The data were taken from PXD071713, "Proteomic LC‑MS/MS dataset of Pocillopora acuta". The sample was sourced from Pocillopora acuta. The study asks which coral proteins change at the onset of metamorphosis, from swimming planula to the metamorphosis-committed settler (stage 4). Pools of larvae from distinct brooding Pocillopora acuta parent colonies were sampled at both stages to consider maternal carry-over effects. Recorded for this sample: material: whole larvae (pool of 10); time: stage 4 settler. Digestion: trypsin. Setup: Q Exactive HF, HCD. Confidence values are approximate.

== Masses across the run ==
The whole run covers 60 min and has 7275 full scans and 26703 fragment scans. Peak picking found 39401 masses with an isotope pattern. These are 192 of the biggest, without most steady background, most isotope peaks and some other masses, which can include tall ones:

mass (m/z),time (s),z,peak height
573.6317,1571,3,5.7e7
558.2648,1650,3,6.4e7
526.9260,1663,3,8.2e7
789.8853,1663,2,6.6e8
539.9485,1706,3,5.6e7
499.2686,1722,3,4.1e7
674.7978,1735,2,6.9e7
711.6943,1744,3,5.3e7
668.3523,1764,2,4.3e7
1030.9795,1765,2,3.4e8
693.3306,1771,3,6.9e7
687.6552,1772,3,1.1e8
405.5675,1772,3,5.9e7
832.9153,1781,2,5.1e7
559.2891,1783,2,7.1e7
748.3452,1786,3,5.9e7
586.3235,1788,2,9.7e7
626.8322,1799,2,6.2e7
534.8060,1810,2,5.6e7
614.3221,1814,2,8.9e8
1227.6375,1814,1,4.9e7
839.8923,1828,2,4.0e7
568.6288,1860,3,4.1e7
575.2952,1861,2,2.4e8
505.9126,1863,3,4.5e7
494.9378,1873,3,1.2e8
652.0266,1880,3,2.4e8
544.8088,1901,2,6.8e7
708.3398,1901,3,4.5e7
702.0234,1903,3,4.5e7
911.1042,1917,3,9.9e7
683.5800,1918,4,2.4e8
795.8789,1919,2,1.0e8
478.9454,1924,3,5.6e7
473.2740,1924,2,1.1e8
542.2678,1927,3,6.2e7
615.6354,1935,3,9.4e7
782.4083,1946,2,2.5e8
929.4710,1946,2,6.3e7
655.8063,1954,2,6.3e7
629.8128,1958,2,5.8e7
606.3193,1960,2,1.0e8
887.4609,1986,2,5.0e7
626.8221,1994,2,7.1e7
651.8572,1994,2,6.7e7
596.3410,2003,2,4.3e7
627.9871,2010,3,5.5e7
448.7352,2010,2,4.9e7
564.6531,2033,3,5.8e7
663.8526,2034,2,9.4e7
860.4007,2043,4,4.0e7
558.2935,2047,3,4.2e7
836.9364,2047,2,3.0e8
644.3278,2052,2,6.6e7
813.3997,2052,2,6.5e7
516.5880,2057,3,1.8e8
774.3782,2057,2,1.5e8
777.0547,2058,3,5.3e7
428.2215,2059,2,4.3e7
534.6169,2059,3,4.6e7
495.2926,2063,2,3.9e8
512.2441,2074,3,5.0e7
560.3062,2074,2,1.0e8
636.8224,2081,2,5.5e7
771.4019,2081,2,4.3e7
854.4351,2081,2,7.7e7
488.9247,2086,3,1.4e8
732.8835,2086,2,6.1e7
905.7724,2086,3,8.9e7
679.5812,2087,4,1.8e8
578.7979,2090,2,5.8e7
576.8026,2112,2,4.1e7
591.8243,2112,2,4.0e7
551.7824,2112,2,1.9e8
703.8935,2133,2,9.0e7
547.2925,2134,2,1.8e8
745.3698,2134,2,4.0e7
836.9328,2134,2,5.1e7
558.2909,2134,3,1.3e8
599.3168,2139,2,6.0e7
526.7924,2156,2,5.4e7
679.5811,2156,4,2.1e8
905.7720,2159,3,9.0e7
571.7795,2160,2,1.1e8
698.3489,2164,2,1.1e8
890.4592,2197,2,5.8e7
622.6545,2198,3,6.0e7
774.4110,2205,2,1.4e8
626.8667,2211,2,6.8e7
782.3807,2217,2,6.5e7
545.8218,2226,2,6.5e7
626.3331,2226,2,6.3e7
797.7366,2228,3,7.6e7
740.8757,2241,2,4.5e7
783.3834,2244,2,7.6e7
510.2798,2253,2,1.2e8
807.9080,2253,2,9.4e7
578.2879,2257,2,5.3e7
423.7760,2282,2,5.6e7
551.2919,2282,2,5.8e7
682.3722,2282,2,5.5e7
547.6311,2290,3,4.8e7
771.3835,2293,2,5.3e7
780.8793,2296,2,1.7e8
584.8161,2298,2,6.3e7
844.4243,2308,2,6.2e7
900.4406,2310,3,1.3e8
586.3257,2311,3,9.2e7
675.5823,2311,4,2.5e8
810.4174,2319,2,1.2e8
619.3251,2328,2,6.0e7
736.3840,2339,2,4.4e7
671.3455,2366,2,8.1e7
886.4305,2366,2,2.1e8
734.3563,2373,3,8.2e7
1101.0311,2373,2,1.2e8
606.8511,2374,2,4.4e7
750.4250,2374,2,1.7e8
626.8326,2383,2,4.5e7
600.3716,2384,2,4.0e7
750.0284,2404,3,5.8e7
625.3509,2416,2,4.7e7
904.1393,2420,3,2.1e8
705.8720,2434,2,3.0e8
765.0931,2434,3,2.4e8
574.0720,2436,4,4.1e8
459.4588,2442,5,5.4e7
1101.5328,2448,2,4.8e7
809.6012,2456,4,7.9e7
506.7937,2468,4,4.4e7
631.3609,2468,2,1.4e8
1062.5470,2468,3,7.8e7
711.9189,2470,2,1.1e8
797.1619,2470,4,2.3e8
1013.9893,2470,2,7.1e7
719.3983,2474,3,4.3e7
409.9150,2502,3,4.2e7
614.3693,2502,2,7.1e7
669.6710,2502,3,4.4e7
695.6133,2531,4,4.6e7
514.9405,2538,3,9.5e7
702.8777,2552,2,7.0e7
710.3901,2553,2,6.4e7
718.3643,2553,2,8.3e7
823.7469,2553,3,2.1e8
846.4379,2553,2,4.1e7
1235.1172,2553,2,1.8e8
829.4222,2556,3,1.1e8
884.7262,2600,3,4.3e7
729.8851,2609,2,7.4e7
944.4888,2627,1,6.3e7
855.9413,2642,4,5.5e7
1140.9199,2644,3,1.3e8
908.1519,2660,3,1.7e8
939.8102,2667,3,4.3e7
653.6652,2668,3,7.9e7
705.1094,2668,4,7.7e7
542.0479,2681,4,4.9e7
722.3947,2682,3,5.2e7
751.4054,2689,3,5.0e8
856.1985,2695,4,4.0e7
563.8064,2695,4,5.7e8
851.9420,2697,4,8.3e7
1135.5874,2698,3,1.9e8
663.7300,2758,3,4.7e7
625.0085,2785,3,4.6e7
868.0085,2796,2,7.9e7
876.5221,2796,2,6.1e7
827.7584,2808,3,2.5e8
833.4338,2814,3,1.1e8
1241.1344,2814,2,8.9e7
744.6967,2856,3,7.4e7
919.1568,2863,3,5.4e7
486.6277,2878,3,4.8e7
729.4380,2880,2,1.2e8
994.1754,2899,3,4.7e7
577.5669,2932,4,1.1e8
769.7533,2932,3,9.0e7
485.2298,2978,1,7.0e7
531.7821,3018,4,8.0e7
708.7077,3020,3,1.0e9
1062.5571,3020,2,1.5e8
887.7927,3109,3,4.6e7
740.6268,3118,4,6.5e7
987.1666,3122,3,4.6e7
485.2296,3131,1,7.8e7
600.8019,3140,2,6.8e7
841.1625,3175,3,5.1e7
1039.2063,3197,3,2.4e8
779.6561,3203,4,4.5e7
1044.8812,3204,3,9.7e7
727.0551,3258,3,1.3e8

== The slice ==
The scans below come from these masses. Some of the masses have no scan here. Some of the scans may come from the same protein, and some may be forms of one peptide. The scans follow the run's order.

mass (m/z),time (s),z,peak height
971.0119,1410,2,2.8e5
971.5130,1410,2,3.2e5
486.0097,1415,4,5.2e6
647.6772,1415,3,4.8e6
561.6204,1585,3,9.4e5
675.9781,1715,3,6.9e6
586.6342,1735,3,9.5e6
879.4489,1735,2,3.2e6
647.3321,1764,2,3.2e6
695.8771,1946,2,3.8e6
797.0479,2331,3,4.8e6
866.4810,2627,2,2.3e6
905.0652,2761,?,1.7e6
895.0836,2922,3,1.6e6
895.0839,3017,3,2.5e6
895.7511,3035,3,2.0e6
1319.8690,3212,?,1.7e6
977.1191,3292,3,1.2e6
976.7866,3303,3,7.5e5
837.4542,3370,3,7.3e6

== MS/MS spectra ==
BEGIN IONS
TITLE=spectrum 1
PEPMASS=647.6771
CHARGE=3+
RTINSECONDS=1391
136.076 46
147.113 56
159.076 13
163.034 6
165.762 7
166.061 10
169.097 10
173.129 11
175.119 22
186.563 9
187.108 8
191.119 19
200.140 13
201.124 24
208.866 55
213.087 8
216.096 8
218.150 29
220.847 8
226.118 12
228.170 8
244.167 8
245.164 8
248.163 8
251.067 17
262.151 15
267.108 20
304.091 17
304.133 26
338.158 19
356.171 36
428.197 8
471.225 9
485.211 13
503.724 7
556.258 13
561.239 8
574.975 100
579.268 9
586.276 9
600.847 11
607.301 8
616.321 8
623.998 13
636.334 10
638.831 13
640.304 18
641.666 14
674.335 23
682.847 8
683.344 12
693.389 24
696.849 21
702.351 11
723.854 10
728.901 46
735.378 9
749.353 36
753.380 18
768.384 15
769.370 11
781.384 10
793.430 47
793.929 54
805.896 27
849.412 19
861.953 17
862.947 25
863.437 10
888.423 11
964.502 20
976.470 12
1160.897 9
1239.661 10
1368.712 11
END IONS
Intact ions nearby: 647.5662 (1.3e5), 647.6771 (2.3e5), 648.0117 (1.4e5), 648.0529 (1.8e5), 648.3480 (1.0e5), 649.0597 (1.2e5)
Ions assigned: 574.975 y16 3+, 147.113 y1, 793.929 y15 2+ isotope, 793.430 y15 2+, 728.901 y14 2+, 356.171 b3, 749.353 b14 2+, 218.150 y2, 805.896 b15 2+, 201.124 y2-NH3, 693.389 y13 2+, 338.158 b3-H2O, 191.119 a2, 861.953 y16 2+, 641.666 precursor-H2O 3+, 623.998 y17 3+, 485.211 b4, 556.258 b5, 200.140 y2-H2O
Best match: AFHEASVSQDRPTAILAK
Posterior probability: 90%
Protein: Transketolase (pdam_00003282, A0A3M6TIH2, Pocillopora damicornis)

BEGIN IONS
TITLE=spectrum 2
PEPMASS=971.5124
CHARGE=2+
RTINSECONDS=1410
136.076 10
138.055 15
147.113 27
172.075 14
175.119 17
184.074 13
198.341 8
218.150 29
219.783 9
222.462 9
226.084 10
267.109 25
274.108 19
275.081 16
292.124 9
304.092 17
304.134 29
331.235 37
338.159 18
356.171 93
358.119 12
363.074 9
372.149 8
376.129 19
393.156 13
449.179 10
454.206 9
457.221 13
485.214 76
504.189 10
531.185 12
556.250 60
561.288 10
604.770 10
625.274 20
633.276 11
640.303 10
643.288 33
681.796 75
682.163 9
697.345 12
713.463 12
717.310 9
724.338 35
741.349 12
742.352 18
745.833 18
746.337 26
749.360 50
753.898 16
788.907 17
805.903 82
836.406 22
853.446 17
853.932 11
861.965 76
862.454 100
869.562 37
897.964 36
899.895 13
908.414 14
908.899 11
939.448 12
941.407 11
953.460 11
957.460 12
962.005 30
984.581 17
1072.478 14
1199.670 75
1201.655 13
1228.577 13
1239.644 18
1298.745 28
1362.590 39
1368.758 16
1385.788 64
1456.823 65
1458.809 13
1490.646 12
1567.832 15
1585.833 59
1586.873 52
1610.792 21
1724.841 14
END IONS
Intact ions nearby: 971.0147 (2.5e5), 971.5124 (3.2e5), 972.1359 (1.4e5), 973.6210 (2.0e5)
Ions assigned: 862.454 b16 2+, 356.171 b3, 805.903 b15 2+, 485.214 b4, 861.965 y16 2+, 1199.670 y11, 1456.823 y14, 1385.788 y13, 556.250 b5, 1585.833 y15, 749.360 b14 2+, 869.562 y8, 331.235 y3, 897.964 b17 2+, 724.338 b7-H2O, 643.288 b6, 962.005 precursor-H2O 2+, 218.150 y2, 1298.745 y12, 147.113 y1, 267.109 internal-HE, 1610.792 b15, 625.274 b6-H2O, 742.352 b7, 338.159 b3-H2O, 984.581 y9, 853.446 b16-H2O 2+, 1368.758 y13-NH3, 1567.832 y15-H2O, 1072.478 b10, 457.221 a4, 1228.577 b11, 939.448 b9-H2O, 957.460 b9, 713.463 y7, 853.932 b16-NH3 2+
Best match: AFHEASVSQDRPTAILAK picked at isotope +1
Posterior probability: 99%
Protein: Transketolase (pdam_00003282, A0A3M6TIH2, Pocillopora damicornis)

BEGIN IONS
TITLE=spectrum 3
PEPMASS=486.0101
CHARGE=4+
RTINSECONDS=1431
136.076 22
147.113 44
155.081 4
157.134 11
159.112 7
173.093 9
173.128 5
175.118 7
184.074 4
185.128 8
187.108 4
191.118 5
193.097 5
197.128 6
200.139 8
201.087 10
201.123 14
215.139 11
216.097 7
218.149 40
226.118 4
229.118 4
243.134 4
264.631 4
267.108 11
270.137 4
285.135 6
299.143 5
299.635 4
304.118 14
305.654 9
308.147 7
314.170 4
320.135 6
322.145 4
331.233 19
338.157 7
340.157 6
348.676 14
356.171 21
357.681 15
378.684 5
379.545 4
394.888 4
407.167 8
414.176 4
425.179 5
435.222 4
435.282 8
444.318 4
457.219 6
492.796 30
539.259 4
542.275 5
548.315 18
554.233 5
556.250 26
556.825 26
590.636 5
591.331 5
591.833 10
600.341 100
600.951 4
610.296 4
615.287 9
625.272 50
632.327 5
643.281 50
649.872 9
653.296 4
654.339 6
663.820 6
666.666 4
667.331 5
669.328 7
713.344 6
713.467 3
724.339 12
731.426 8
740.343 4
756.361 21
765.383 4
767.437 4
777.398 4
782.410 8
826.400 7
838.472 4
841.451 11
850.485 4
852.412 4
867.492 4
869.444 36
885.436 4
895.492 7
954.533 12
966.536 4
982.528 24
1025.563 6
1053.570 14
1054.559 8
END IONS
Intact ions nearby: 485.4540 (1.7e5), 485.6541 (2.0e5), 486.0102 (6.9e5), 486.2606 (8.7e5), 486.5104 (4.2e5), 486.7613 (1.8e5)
The same neutral mass as scan 1, in a different charge state. The peaks in common include that scan's b3, b5, y1 and y2.
Ions assigned: 600.341 y11 2+, 643.281 b6, 625.272 b6-H2O, 147.113 y1, 218.149 y2, 492.796 y9 2+, 556.250 b5, 556.825 y10 2+, 356.171 b3, 331.233 y3, 548.315 y10-NH3 2+, 201.123 y2-NH3, 724.339 b7-H2O, 267.108 internal-HE, 157.134 internal-AI-CO, 591.833 y11-NH3 2+, 201.087 internal-EA, 173.093 internal-TA, 615.287 a6, 649.872 y12 2+, 435.282 y8 2+, 200.139 y2-H2O, 185.128 internal-AI, 338.157 b3-H2O, 159.112 internal-SV-CO, 216.097 internal-SQ, 285.135 internal-FH, 425.179 internal-HEAS, 191.118 a2, 591.331 y11-H2O 2+, 444.318 y4, 155.081 internal-TA-H2O, 322.145 b6 2+, 187.108 internal-SV, 414.176 internal-FHE
Best match: AFHEASVSQDRPTAILAK
Posterior probability: 99%
Protein: Transketolase (pdam_00003282, A0A3M6TIH2, Pocillopora damicornis)

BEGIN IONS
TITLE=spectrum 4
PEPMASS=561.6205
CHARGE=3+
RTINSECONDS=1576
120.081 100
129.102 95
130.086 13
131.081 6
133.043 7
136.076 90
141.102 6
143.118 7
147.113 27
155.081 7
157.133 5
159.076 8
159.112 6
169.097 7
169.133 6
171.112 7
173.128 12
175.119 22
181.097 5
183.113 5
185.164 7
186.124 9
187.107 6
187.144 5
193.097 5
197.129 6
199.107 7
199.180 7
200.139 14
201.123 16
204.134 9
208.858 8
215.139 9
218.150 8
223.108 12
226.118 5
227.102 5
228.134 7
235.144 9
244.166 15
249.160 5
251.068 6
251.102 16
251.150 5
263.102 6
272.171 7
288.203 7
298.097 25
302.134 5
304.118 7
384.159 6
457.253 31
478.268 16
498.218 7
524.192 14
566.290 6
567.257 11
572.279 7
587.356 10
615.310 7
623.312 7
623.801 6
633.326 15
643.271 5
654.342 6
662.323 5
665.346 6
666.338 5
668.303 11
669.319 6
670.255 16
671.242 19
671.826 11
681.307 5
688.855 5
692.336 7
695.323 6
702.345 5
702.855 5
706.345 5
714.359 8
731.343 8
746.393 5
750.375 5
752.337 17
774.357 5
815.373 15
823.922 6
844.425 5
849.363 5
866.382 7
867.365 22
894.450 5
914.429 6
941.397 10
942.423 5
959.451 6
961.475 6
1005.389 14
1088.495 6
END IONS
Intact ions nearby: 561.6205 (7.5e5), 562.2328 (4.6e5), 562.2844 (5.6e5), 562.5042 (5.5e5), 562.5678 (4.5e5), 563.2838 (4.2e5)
Ions assigned: 120.081 F immonium, 129.102 y1-H2O, 147.113 y1, 478.268 b6-H2O, 130.086 y1-NH3, 671.826 b13 2+, 186.124 b2, 204.134 y2, 731.343 y6, 169.097 b2-NH3, 498.218 internal-PGVED, 959.451 y8, 187.107 y2-NH3, 1088.495 y9, 942.423 y8-NH3, 662.323 y12-H2O 2+, 844.425 y7, 226.118 b3-NH3
Best match: GKGVPGVEDLENFHGK
Posterior probability: 99%
Protein: Transketolase (pdam_00003282, A0A3M6TIH2, Pocillopora damicornis)

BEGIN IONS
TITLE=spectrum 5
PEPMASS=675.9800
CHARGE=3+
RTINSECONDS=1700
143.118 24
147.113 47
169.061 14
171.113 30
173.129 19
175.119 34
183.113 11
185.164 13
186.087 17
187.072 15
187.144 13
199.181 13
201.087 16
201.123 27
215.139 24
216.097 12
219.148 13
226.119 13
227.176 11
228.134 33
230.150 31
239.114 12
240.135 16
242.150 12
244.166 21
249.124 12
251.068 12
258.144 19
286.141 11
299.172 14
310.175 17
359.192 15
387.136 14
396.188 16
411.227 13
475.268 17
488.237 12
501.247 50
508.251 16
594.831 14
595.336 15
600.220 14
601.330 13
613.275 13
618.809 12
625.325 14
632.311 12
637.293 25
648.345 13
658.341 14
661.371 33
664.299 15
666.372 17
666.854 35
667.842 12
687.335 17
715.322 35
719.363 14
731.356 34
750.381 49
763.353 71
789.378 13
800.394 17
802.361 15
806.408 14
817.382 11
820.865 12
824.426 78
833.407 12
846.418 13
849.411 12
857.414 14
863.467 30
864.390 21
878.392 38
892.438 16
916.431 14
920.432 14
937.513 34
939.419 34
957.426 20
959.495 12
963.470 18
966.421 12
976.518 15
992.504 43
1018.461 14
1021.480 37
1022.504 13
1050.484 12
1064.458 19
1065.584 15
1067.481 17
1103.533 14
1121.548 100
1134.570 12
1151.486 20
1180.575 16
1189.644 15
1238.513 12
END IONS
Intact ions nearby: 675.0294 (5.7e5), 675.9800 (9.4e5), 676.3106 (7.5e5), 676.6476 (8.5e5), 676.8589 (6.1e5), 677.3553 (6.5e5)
Ions assigned: 763.353 y12 2+, 147.113 y1, 731.356 y12-CH4SO 2+, 939.419 y7, 171.113 b2, 143.118 a2, 864.390 y14 2+, 1067.481 y8, 310.175 y2, 687.335 y5, 1180.575 y9, 802.361 y6, 664.299 y10 2+, 299.172 b3, 411.227 y3, 820.865 y13 2+
Best match: LGQSDPTM(+15.99)LQHDFETYK
Posterior probability: 99%
Protein: Transketolase (pdam_00003282, A0A3M6TIH2, Pocillopora damicornis)

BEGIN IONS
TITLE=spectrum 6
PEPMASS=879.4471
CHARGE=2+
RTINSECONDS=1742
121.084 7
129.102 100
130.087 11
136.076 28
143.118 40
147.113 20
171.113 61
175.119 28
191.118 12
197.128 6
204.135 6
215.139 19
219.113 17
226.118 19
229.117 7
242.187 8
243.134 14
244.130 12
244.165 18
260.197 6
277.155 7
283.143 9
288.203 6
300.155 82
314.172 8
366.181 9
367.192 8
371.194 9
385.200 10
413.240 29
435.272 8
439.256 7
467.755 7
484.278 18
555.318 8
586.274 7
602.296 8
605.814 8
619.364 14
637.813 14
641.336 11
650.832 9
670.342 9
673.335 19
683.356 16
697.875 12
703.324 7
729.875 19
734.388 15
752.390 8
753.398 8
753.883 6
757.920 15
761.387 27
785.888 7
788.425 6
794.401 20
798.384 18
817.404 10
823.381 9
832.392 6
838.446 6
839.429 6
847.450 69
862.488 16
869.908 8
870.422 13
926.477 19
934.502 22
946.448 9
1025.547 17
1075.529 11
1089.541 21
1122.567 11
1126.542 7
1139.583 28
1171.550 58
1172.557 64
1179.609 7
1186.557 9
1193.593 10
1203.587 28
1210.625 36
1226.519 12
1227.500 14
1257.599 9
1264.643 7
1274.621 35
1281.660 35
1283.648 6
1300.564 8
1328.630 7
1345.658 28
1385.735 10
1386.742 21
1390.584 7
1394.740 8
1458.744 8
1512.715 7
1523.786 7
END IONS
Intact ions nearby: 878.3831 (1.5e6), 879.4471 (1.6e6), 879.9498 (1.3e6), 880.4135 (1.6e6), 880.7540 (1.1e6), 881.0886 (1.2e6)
Ions assigned: 300.155 b3, 847.450 precursor-CH4SO 2+, 171.113 b2, 143.118 a2, 1210.625 y10-CH4SO, 1274.621 y10, 1281.660 y11-CH4SO, 413.240 b4, 175.119 y1, 1203.587 y9, 1139.583 y9-CH4SO, 1345.658 y11, 136.076 Y immonium, 1089.541 y8, 794.401 y13 2+, 729.875 y12 2+, 926.477 y7, 673.335 y11 2+, 798.384 y6, 484.278 b5, 1025.547 y8-CH4SO, 683.356 y5, 734.388 y6-CH4SO, 637.813 y10 2+, 697.875 y12-CH4SO 2+, 641.336 y11-CH4SO 2+, 1186.557 y9-NH3, 1257.599 y10-NH3, 314.172 internal-ELA, 1458.744 y12, 435.272 y3, 555.318 b6, 605.814 y10-CH4SO 2+, 1394.740 y12-CH4SO, 602.296 y9 2+, 1523.786 y13-CH4SO, 1328.630 y11-NH3, 785.888 y13-NH3 2+, 288.203 y2
Best match: AVELAANYKDM(+15.99)TFIR
Posterior probability: 99%
Protein: Transketolase (pdam_00003282, A0A3M6TIH2, Pocillopora damicornis)

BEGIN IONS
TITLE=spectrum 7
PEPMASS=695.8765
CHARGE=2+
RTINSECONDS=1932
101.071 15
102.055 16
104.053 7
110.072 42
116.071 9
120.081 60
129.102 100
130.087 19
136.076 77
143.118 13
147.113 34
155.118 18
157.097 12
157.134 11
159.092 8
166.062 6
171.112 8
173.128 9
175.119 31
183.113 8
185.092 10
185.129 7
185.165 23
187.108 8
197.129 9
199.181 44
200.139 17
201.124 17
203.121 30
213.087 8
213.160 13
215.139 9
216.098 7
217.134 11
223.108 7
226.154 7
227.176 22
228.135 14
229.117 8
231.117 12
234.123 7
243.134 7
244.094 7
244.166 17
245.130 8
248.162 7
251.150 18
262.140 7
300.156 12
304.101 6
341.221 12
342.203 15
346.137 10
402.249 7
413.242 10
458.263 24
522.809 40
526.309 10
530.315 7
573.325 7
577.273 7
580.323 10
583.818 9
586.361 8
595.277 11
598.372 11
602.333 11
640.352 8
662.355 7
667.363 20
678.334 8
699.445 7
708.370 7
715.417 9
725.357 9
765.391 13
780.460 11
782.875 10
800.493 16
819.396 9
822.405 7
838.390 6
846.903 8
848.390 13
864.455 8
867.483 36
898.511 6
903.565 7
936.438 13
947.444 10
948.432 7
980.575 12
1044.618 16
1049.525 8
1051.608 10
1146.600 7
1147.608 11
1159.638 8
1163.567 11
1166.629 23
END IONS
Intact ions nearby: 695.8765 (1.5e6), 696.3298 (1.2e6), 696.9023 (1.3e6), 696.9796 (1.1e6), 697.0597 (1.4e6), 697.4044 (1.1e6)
Ions assigned: 129.102 y1-H2O, 120.081 F immonium, 522.809 y9 2+, 147.113 y1, 203.121 a2, 458.263 y4, 130.087 y1-NH3, 1044.618 y9, 800.493 y7, 341.221 y6-H2O 2+, 231.117 b2, 580.323 y10 2+, 1159.638 y10, 586.361 y5, 104.053 M immonium, 262.140 y2, 699.445 y6
Best match: VMDPFTLKPVDK picked at isotope +1
Posterior probability: 99%
Protein: Transketolase (pdam_00003282, A0A3M6TIH2, Pocillopora damicornis)

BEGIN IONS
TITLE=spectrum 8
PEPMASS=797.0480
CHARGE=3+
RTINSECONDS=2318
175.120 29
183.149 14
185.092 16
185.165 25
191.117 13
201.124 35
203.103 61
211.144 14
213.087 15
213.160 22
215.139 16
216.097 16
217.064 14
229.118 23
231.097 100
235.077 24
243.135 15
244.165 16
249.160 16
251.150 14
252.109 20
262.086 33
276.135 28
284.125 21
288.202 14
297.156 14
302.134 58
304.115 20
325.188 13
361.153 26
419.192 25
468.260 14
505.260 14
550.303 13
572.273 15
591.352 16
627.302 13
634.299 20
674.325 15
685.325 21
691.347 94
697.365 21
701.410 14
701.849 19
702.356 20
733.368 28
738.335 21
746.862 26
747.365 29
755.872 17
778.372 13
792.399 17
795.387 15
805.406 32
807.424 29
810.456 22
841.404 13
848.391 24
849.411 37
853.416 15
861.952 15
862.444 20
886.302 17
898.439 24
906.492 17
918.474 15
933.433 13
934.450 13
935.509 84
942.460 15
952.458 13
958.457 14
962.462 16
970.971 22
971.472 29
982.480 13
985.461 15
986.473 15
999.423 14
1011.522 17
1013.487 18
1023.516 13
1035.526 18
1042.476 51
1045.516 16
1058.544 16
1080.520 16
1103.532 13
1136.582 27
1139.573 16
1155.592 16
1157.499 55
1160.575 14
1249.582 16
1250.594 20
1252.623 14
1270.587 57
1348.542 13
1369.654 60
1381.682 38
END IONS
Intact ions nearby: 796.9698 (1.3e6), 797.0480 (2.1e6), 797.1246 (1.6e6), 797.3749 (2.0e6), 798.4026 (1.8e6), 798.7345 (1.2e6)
Ions assigned: 231.097 b2, 203.103 a2, 1369.654 y12, 302.134 b3, 1270.587 y11, 1157.499 y10, 1042.476 y9, 849.411 y15 2+, 175.120 y1, 971.472 y17 2+ isotope, 276.135 internal-AFG, 733.368 y6, 848.391 y7, 970.971 y17 2+, 284.125 b3-H2O, 685.325 y12 2+, 634.299 y5, 792.399 y14 2+, 962.462 y17-NH3 2+, 986.473 y8 isotope, 213.087 b2-H2O, 985.461 y8, 942.460 y16 2+, 505.260 y4
Best match: TEAFGWNTIVIDGHDVEAVC(+57.02)R
Posterior probability: 99%
Protein: Transketolase (pdam_00003282, A0A3M6TIH2, Pocillopora damicornis)

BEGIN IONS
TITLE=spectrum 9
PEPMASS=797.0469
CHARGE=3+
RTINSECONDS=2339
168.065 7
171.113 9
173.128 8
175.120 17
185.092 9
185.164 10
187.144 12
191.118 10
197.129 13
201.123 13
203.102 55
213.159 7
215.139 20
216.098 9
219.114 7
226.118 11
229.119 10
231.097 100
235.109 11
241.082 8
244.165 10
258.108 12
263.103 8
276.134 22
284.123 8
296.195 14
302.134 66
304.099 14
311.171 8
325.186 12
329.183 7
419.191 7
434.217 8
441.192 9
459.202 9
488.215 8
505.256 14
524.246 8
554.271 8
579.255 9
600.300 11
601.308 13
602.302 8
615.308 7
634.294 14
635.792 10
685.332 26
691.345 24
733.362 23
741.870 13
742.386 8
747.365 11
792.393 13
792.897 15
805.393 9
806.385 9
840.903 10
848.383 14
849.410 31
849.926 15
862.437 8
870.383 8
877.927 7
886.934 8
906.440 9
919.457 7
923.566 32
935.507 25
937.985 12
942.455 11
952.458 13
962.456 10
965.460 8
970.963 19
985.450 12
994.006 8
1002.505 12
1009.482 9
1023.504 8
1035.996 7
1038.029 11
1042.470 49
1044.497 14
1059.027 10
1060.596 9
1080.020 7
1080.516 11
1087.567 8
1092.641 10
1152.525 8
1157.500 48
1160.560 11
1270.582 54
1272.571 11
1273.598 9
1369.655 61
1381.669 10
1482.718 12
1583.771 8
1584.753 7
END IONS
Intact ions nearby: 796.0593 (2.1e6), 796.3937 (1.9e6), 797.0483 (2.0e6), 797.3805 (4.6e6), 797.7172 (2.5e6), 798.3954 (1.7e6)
The same precursor as scan 8 and at about the same time. The peaks in common include scan 8's y10, y11, y12, y12 2+, y14 2+, y15 2+, y16 2+ and y17 2+.
Ions assigned: 231.097 b2, 302.134 b3, 1369.655 y12, 203.102 a2, 1270.582 y11, 1042.470 y9, 1157.500 y10, 849.410 y15 2+, 685.332 y12 2+, 733.362 y6, 276.134 internal-AFG, 215.139 internal-TI, 970.963 y17 2+, 175.120 y1, 792.897 y14 2+ isotope, 848.383 y7, 505.256 y4, 634.294 y5, 1044.497 y18 2+, 197.129 internal-TI-H2O, 201.123 internal-ID-CO, 741.870 y13 2+, 792.393 y14 2+, 985.450 y8, 187.144 internal-TI-CO, 1482.718 y13, 1080.516 y19 2+ isotope, 942.455 y16 2+, 635.792 y11 2+, 191.118 internal-AF-CO, 229.119 internal-ID, 962.456 y17-NH3 2+, 185.164 internal-IV-CO, 840.903 y15-NH3 2+, 171.113 internal-AV, 216.098 internal-NT, 579.255 y10 2+, 488.215 b5-H2O, 434.217 y3, 1583.771 y14, 311.171 internal-NTI-H2O, 284.123 b3-H2O, 219.114 internal-AF, 1080.020 y19 2+, 329.183 internal-NTI, 1035.996 y18-NH3 2+, 213.159 internal-IV
Best match: TEAFGWNTIVIDGHDVEAVC(+57.02)R
Posterior probability: 99%
Protein: Transketolase (pdam_00003282, A0A3M6TIH2, Pocillopora damicornis)

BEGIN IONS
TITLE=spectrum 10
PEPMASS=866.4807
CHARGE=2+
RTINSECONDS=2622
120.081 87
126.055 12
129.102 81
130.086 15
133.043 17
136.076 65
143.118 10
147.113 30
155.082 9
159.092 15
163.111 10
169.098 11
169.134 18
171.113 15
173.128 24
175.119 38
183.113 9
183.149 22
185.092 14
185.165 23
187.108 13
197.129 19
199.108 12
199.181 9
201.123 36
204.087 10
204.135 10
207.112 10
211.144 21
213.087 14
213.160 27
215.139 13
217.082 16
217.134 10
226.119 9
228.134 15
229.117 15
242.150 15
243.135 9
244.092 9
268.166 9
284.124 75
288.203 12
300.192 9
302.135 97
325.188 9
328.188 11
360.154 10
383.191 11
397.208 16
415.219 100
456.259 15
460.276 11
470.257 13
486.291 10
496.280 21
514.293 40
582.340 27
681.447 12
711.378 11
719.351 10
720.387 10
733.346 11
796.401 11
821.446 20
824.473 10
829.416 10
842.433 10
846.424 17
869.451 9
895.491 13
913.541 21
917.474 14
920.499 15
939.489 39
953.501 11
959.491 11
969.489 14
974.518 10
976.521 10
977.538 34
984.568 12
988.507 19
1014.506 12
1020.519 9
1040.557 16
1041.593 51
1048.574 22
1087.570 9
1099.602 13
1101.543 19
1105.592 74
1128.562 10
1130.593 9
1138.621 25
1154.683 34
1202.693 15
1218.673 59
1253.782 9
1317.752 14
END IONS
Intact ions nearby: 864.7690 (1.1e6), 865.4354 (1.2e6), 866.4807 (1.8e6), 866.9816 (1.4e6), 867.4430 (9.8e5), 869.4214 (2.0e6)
Ions assigned: 415.219 b4, 302.135 b3, 129.102 y1-H2O, 284.124 b3-H2O, 1105.592 y11, 1218.673 y12, 1041.593 y11-CH4SO, 514.293 b5, 1154.683 y12-CH4SO, 977.538 y9, 147.113 y1, 1048.574 y10, 913.541 y9-CH4SO, 496.280 b5-H2O, 821.446 y7, 397.208 b4-H2O, 228.134 internal-AGV, 242.150 internal-IGA, 920.499 y8, 130.086 y1-NH3, 1317.752 y13, 984.568 y10-CH4SO, 460.276 y4, 486.291 a5, 720.387 y6, 300.192 internal-SVL, 1087.570 y11-H2O
Best match: DSVLVIGAGVTM(+15.99)IEALK
Posterior probability: 99%
Protein: Transketolase (pdam_00003282, A0A3M6TIH2, Pocillopora damicornis)

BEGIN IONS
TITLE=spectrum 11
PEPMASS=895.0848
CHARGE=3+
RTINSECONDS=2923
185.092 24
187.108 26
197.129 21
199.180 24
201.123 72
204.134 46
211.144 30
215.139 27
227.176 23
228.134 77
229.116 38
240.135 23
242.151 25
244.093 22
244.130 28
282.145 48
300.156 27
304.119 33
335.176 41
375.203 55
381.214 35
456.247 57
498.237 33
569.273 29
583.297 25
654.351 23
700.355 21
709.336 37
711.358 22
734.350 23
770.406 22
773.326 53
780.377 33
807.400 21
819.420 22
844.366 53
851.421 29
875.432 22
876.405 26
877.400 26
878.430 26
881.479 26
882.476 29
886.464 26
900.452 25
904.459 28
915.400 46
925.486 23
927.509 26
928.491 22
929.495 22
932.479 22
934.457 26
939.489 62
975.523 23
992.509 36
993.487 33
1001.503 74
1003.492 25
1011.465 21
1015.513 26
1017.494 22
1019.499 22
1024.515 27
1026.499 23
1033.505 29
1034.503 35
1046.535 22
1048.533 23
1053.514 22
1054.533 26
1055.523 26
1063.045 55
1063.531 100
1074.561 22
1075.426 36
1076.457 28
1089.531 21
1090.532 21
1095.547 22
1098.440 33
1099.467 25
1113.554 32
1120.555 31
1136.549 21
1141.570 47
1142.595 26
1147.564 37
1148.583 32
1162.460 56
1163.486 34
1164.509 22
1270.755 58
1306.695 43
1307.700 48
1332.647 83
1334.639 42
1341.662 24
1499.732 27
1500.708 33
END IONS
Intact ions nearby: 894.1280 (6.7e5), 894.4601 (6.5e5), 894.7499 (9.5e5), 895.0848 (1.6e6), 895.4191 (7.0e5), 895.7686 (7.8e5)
Ions assigned: 1332.647 b13-H2O, 228.134 b2, 1162.460 y11, 375.203 b3, 773.326 y7, 844.366 y8, 204.134 y2, 915.400 y9, 335.176 y3, 1147.564 b11-H2O, 709.336 y7-CH4SO, 1075.426 y10, 1034.503 b10-H2O, 498.237 y4, 569.273 y5, 187.108 y2-NH3, 807.400 b7
Best match: LNFVDFATGSLGQGLSC(+57.02)AAGM(+15.99)AYMGK picked at isotope +1
Posterior probability: 90%
Protein: Transketolase (pdam_00003282, A0A3M6TIH2, Pocillopora damicornis)

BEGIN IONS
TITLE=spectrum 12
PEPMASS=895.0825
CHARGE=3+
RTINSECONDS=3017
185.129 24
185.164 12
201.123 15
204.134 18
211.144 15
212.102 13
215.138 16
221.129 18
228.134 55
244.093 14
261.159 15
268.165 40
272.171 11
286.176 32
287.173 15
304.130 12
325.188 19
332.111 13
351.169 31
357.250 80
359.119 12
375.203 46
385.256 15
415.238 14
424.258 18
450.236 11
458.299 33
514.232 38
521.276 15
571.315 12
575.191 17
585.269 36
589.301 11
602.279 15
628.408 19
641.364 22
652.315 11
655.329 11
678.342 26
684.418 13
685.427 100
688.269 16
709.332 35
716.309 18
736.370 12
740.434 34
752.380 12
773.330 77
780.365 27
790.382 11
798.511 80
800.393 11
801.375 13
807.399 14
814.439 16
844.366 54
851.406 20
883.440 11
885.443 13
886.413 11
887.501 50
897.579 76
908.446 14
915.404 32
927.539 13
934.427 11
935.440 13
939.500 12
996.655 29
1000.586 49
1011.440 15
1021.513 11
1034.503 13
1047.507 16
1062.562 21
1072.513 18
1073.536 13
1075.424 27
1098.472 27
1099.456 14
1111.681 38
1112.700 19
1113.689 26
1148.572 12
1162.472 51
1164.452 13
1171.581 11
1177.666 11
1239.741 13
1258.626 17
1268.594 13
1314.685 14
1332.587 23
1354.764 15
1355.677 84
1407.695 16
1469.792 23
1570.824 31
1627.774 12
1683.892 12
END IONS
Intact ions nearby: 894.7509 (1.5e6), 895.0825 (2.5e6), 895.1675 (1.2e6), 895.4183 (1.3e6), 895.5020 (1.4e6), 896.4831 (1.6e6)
Ions assigned: 773.330 y7, 228.134 b2, 844.366 y8, 1162.472 y11, 375.203 b3, 514.232 y4, 585.269 y5, 709.332 y7-CH4SO, 915.404 y9, 351.169 y3, 1098.472 y11-CH4SO, 780.365 y8-CH4SO, 1075.424 y10, 1332.587 y13, 851.406 y9-CH4SO, 204.134 y2, 716.309 y6, 1407.695 b14, 1011.440 y10-CH4SO, 287.173 y3-CH4SO, 908.446 b8, 807.399 b7, 1034.503 b10-H2O, 736.370 b6, 1148.572 b11-NH3, 790.382 b7-NH3, 589.301 b5, 652.315 y6-CH4SO, 450.236 y4-CH4SO
Best match: LNFVDFATGSLGQGLSC(+57.02)AAGMAYM(+15.99)GK picked at isotope +1
Posterior probability: 98%
Protein: Transketolase (pdam_00003282, A0A3M6TIH2, Pocillopora damicornis)

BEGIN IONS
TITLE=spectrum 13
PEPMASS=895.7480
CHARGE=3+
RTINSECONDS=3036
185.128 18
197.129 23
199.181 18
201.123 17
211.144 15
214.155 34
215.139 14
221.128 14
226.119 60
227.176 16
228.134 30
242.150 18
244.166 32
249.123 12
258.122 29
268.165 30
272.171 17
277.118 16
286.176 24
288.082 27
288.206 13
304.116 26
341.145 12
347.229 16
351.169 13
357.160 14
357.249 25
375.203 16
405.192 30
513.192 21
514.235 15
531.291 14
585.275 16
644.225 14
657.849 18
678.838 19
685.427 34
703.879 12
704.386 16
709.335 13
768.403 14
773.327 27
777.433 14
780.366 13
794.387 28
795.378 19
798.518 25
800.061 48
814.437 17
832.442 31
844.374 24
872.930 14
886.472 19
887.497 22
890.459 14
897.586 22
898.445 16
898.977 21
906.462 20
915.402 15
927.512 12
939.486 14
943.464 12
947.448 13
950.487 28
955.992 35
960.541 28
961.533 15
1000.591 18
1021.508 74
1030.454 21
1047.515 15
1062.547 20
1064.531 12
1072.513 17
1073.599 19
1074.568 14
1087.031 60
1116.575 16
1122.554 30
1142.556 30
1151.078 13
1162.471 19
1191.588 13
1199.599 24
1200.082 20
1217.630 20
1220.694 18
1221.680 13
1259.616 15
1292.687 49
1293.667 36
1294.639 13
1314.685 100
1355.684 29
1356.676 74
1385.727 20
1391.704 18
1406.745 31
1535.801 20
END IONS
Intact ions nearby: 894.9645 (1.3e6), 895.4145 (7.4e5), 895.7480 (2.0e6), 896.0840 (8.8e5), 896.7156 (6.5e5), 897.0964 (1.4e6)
Ions assigned: 228.134 b2, 773.327 y7, 844.374 y8, 1162.471 y11, 585.275 y5, 375.203 b3, 514.235 y4, 915.402 y9, 780.366 y8-CH4SO, 351.169 y3, 947.448 b9-H2O, 709.335 y7-CH4SO
Best match: LNFVDFATGSLGQGLSC(+57.02)AAGMAYM(+15.99)GK picked at isotope +3
Posterior probability: 45%
Other contenders: LNFVDFATGSLGQ(+0.98)GLSC(+57.02)AAGMAYM(+15.99)GK picked at isotope +2, probability 40%
Either deamidation, or the instrument picked a heavier isotope.
Protein: Transketolase (pdam_00003282, A0A3M6TIH2, Pocillopora damicornis)

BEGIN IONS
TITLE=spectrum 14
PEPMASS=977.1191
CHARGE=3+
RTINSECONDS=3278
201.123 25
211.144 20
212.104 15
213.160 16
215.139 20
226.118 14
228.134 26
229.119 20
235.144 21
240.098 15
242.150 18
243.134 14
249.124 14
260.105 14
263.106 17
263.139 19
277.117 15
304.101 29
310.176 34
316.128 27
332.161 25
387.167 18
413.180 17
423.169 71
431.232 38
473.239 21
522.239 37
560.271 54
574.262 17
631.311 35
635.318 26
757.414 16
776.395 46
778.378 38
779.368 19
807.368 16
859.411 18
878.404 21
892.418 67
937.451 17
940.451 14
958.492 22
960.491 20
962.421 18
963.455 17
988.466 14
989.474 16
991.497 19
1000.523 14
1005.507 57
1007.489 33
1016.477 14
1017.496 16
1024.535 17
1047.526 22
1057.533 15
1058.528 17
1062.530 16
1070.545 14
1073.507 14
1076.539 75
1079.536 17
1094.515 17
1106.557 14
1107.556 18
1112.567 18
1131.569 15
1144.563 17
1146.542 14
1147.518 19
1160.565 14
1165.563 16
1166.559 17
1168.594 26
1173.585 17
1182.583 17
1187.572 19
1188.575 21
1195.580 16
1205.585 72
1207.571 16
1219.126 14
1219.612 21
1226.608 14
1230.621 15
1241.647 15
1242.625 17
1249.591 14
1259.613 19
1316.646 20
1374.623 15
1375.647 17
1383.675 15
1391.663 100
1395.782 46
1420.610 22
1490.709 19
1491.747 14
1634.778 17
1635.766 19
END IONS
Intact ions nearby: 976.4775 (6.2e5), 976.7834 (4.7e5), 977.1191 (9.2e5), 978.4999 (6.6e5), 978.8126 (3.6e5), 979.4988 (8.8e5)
Ions assigned: 1391.663 y11, 1076.539 y9, 1205.585 y10, 423.169 b3, 892.418 y7, 1005.507 y8, 560.271 y4, 778.378 y6, 522.239 b4, 631.311 y5, 310.176 y2, 316.128 internal-WE, 635.318 b5, 228.134 internal-LN, 1420.610 b14-H2O, 473.239 y3, 878.404 b8, 235.144 a2, 1188.575 y10-H2O isotope, 263.139 b2, 1147.518 y21 2+, 1187.572 y10-H2O, 1490.709 y12, 387.167 internal-WEA, 1634.778 y14, 1058.528 y9-H2O, 989.474 y8-NH3 isotope, 807.368 b7, 213.160 internal-VI, 1374.623 y11-NH3, 260.105 internal-C(+57.02)V, 988.466 y8-NH3
Best match: VYC(+57.02)VIGDAESAEGSVWEALNFASYYK picked at isotope +1
Posterior probability: 99%
Protein: Transketolase (pdam_00003282, A0A3M6TIH2, Pocillopora damicornis)

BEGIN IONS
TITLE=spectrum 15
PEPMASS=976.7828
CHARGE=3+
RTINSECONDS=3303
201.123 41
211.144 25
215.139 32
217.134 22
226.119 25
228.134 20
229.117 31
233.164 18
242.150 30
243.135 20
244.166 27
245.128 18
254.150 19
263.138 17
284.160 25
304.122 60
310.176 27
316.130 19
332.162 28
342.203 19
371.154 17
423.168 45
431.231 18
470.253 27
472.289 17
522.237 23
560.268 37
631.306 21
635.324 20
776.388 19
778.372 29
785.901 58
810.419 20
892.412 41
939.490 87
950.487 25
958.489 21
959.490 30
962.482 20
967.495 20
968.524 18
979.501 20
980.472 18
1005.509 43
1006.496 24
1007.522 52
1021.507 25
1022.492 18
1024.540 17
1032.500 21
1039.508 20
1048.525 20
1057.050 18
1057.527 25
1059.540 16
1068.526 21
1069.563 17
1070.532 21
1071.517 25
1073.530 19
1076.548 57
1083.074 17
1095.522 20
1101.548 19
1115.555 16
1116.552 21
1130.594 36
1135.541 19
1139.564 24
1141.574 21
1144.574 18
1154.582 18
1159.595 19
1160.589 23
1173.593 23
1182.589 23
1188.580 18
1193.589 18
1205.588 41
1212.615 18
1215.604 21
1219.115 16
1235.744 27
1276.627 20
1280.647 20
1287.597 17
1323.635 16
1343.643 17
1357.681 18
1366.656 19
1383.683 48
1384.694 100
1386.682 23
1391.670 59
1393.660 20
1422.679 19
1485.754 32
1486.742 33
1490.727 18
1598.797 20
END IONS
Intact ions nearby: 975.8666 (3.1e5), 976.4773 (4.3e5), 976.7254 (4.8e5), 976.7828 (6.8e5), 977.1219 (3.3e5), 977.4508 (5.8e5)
Ions assigned: 1391.670 y11, 1076.548 y9, 423.168 b3, 1005.509 y8, 1205.588 y10, 892.412 y7, 560.268 y4, 778.372 y6, 310.176 y2, 522.237 b4, 631.306 y5, 635.324 b5, 1490.727 y12, 245.128 b2-H2O, 263.138 b2
Best match: VYC(+57.02)VIGDAESAEGSVWEALNFASYYK
Posterior probability: 99%
Protein: Transketolase (pdam_00003282, A0A3M6TIH2, Pocillopora damicornis)

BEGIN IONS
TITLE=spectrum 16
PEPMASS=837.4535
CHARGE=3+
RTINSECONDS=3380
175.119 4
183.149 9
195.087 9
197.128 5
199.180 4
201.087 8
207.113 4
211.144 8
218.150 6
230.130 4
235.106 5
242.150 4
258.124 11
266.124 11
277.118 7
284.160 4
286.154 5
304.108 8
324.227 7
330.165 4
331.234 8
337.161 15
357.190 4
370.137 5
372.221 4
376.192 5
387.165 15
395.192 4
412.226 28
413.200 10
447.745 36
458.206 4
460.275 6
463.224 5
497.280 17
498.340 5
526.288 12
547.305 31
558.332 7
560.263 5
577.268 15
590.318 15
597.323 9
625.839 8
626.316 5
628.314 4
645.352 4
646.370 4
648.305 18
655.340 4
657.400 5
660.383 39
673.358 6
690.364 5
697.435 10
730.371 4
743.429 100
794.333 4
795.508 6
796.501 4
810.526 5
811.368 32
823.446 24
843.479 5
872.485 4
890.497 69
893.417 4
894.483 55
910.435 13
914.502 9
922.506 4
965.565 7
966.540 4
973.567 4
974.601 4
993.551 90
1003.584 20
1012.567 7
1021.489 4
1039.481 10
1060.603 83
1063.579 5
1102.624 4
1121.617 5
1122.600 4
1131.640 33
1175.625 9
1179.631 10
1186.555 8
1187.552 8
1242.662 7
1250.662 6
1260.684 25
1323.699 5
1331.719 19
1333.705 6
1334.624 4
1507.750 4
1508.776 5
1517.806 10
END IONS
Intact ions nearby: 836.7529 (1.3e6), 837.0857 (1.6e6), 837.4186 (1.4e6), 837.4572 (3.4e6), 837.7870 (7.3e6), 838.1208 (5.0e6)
Ions assigned: -
Best match: not identified

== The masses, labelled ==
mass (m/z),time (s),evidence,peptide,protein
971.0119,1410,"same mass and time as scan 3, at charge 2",AFHEASVSQDRPTAILAK,Transketolase (A0A3M6TIH2)
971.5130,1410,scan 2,AFHEASVSQDRPTAILAK picked at isotope +1,Transketolase (A0A3M6TIH2)
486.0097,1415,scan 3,AFHEASVSQDRPTAILAK,Transketolase (A0A3M6TIH2)
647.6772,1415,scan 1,AFHEASVSQDRPTAILAK,Transketolase (A0A3M6TIH2)
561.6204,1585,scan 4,GKGVPGVEDLENFHGK,Transketolase (A0A3M6TIH2)
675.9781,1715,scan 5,LGQSDPTM(+15.99)LQHDFETYK,Transketolase (A0A3M6TIH2)
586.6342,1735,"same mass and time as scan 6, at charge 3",AVELAANYKDM(+15.99)TFIR,Transketolase (A0A3M6TIH2)
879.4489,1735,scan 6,AVELAANYKDM(+15.99)TFIR,Transketolase (A0A3M6TIH2)
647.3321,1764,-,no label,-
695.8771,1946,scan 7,VMDPFTLKPVDK picked at isotope +1,Transketolase (A0A3M6TIH2)
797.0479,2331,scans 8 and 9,TEAFGWNTIVIDGHDVEAVC(+57.02)R,Transketolase (A0A3M6TIH2)
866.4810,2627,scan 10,DSVLVIGAGVTM(+15.99)IEALK,Transketolase (A0A3M6TIH2)
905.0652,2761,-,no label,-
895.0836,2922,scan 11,LNFVDFATGSLGQGLSC(+57.02)AAGM(+15.99)AYMGK picked at isotope +1,Transketolase (A0A3M6TIH2)
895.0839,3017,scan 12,LNFVDFATGSLGQGLSC(+57.02)AAGMAYM(+15.99)GK picked at isotope +1,Transketolase (A0A3M6TIH2)
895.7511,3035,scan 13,LNFVDFATGSLGQGLSC(+57.02)AAGMAYM(+15.99)GK picked at isotope +3 (uncertain),Transketolase (A0A3M6TIH2)
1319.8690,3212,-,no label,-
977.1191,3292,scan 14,VYC(+57.02)VIGDAESAEGSVWEALNFASYYK picked at isotope +1,Transketolase (A0A3M6TIH2)
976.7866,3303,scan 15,VYC(+57.02)VIGDAESAEGSVWEALNFASYYK,Transketolase (A0A3M6TIH2)
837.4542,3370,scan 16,no label,-

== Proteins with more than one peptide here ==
- Scans 1, 2, 3, 4, 5, 6, 7, 8, 9, 10, 11, 12, 13, 14 and 15: 9 peptides of Transketolase (pdam_00003282, A0A3M6TIH2, Pocillopora damicornis). These scans cover residues 116-141, 150-175, 188-204, 207-245, 249-264, 461-475, 505-521 and 535-546 of its 623 residues.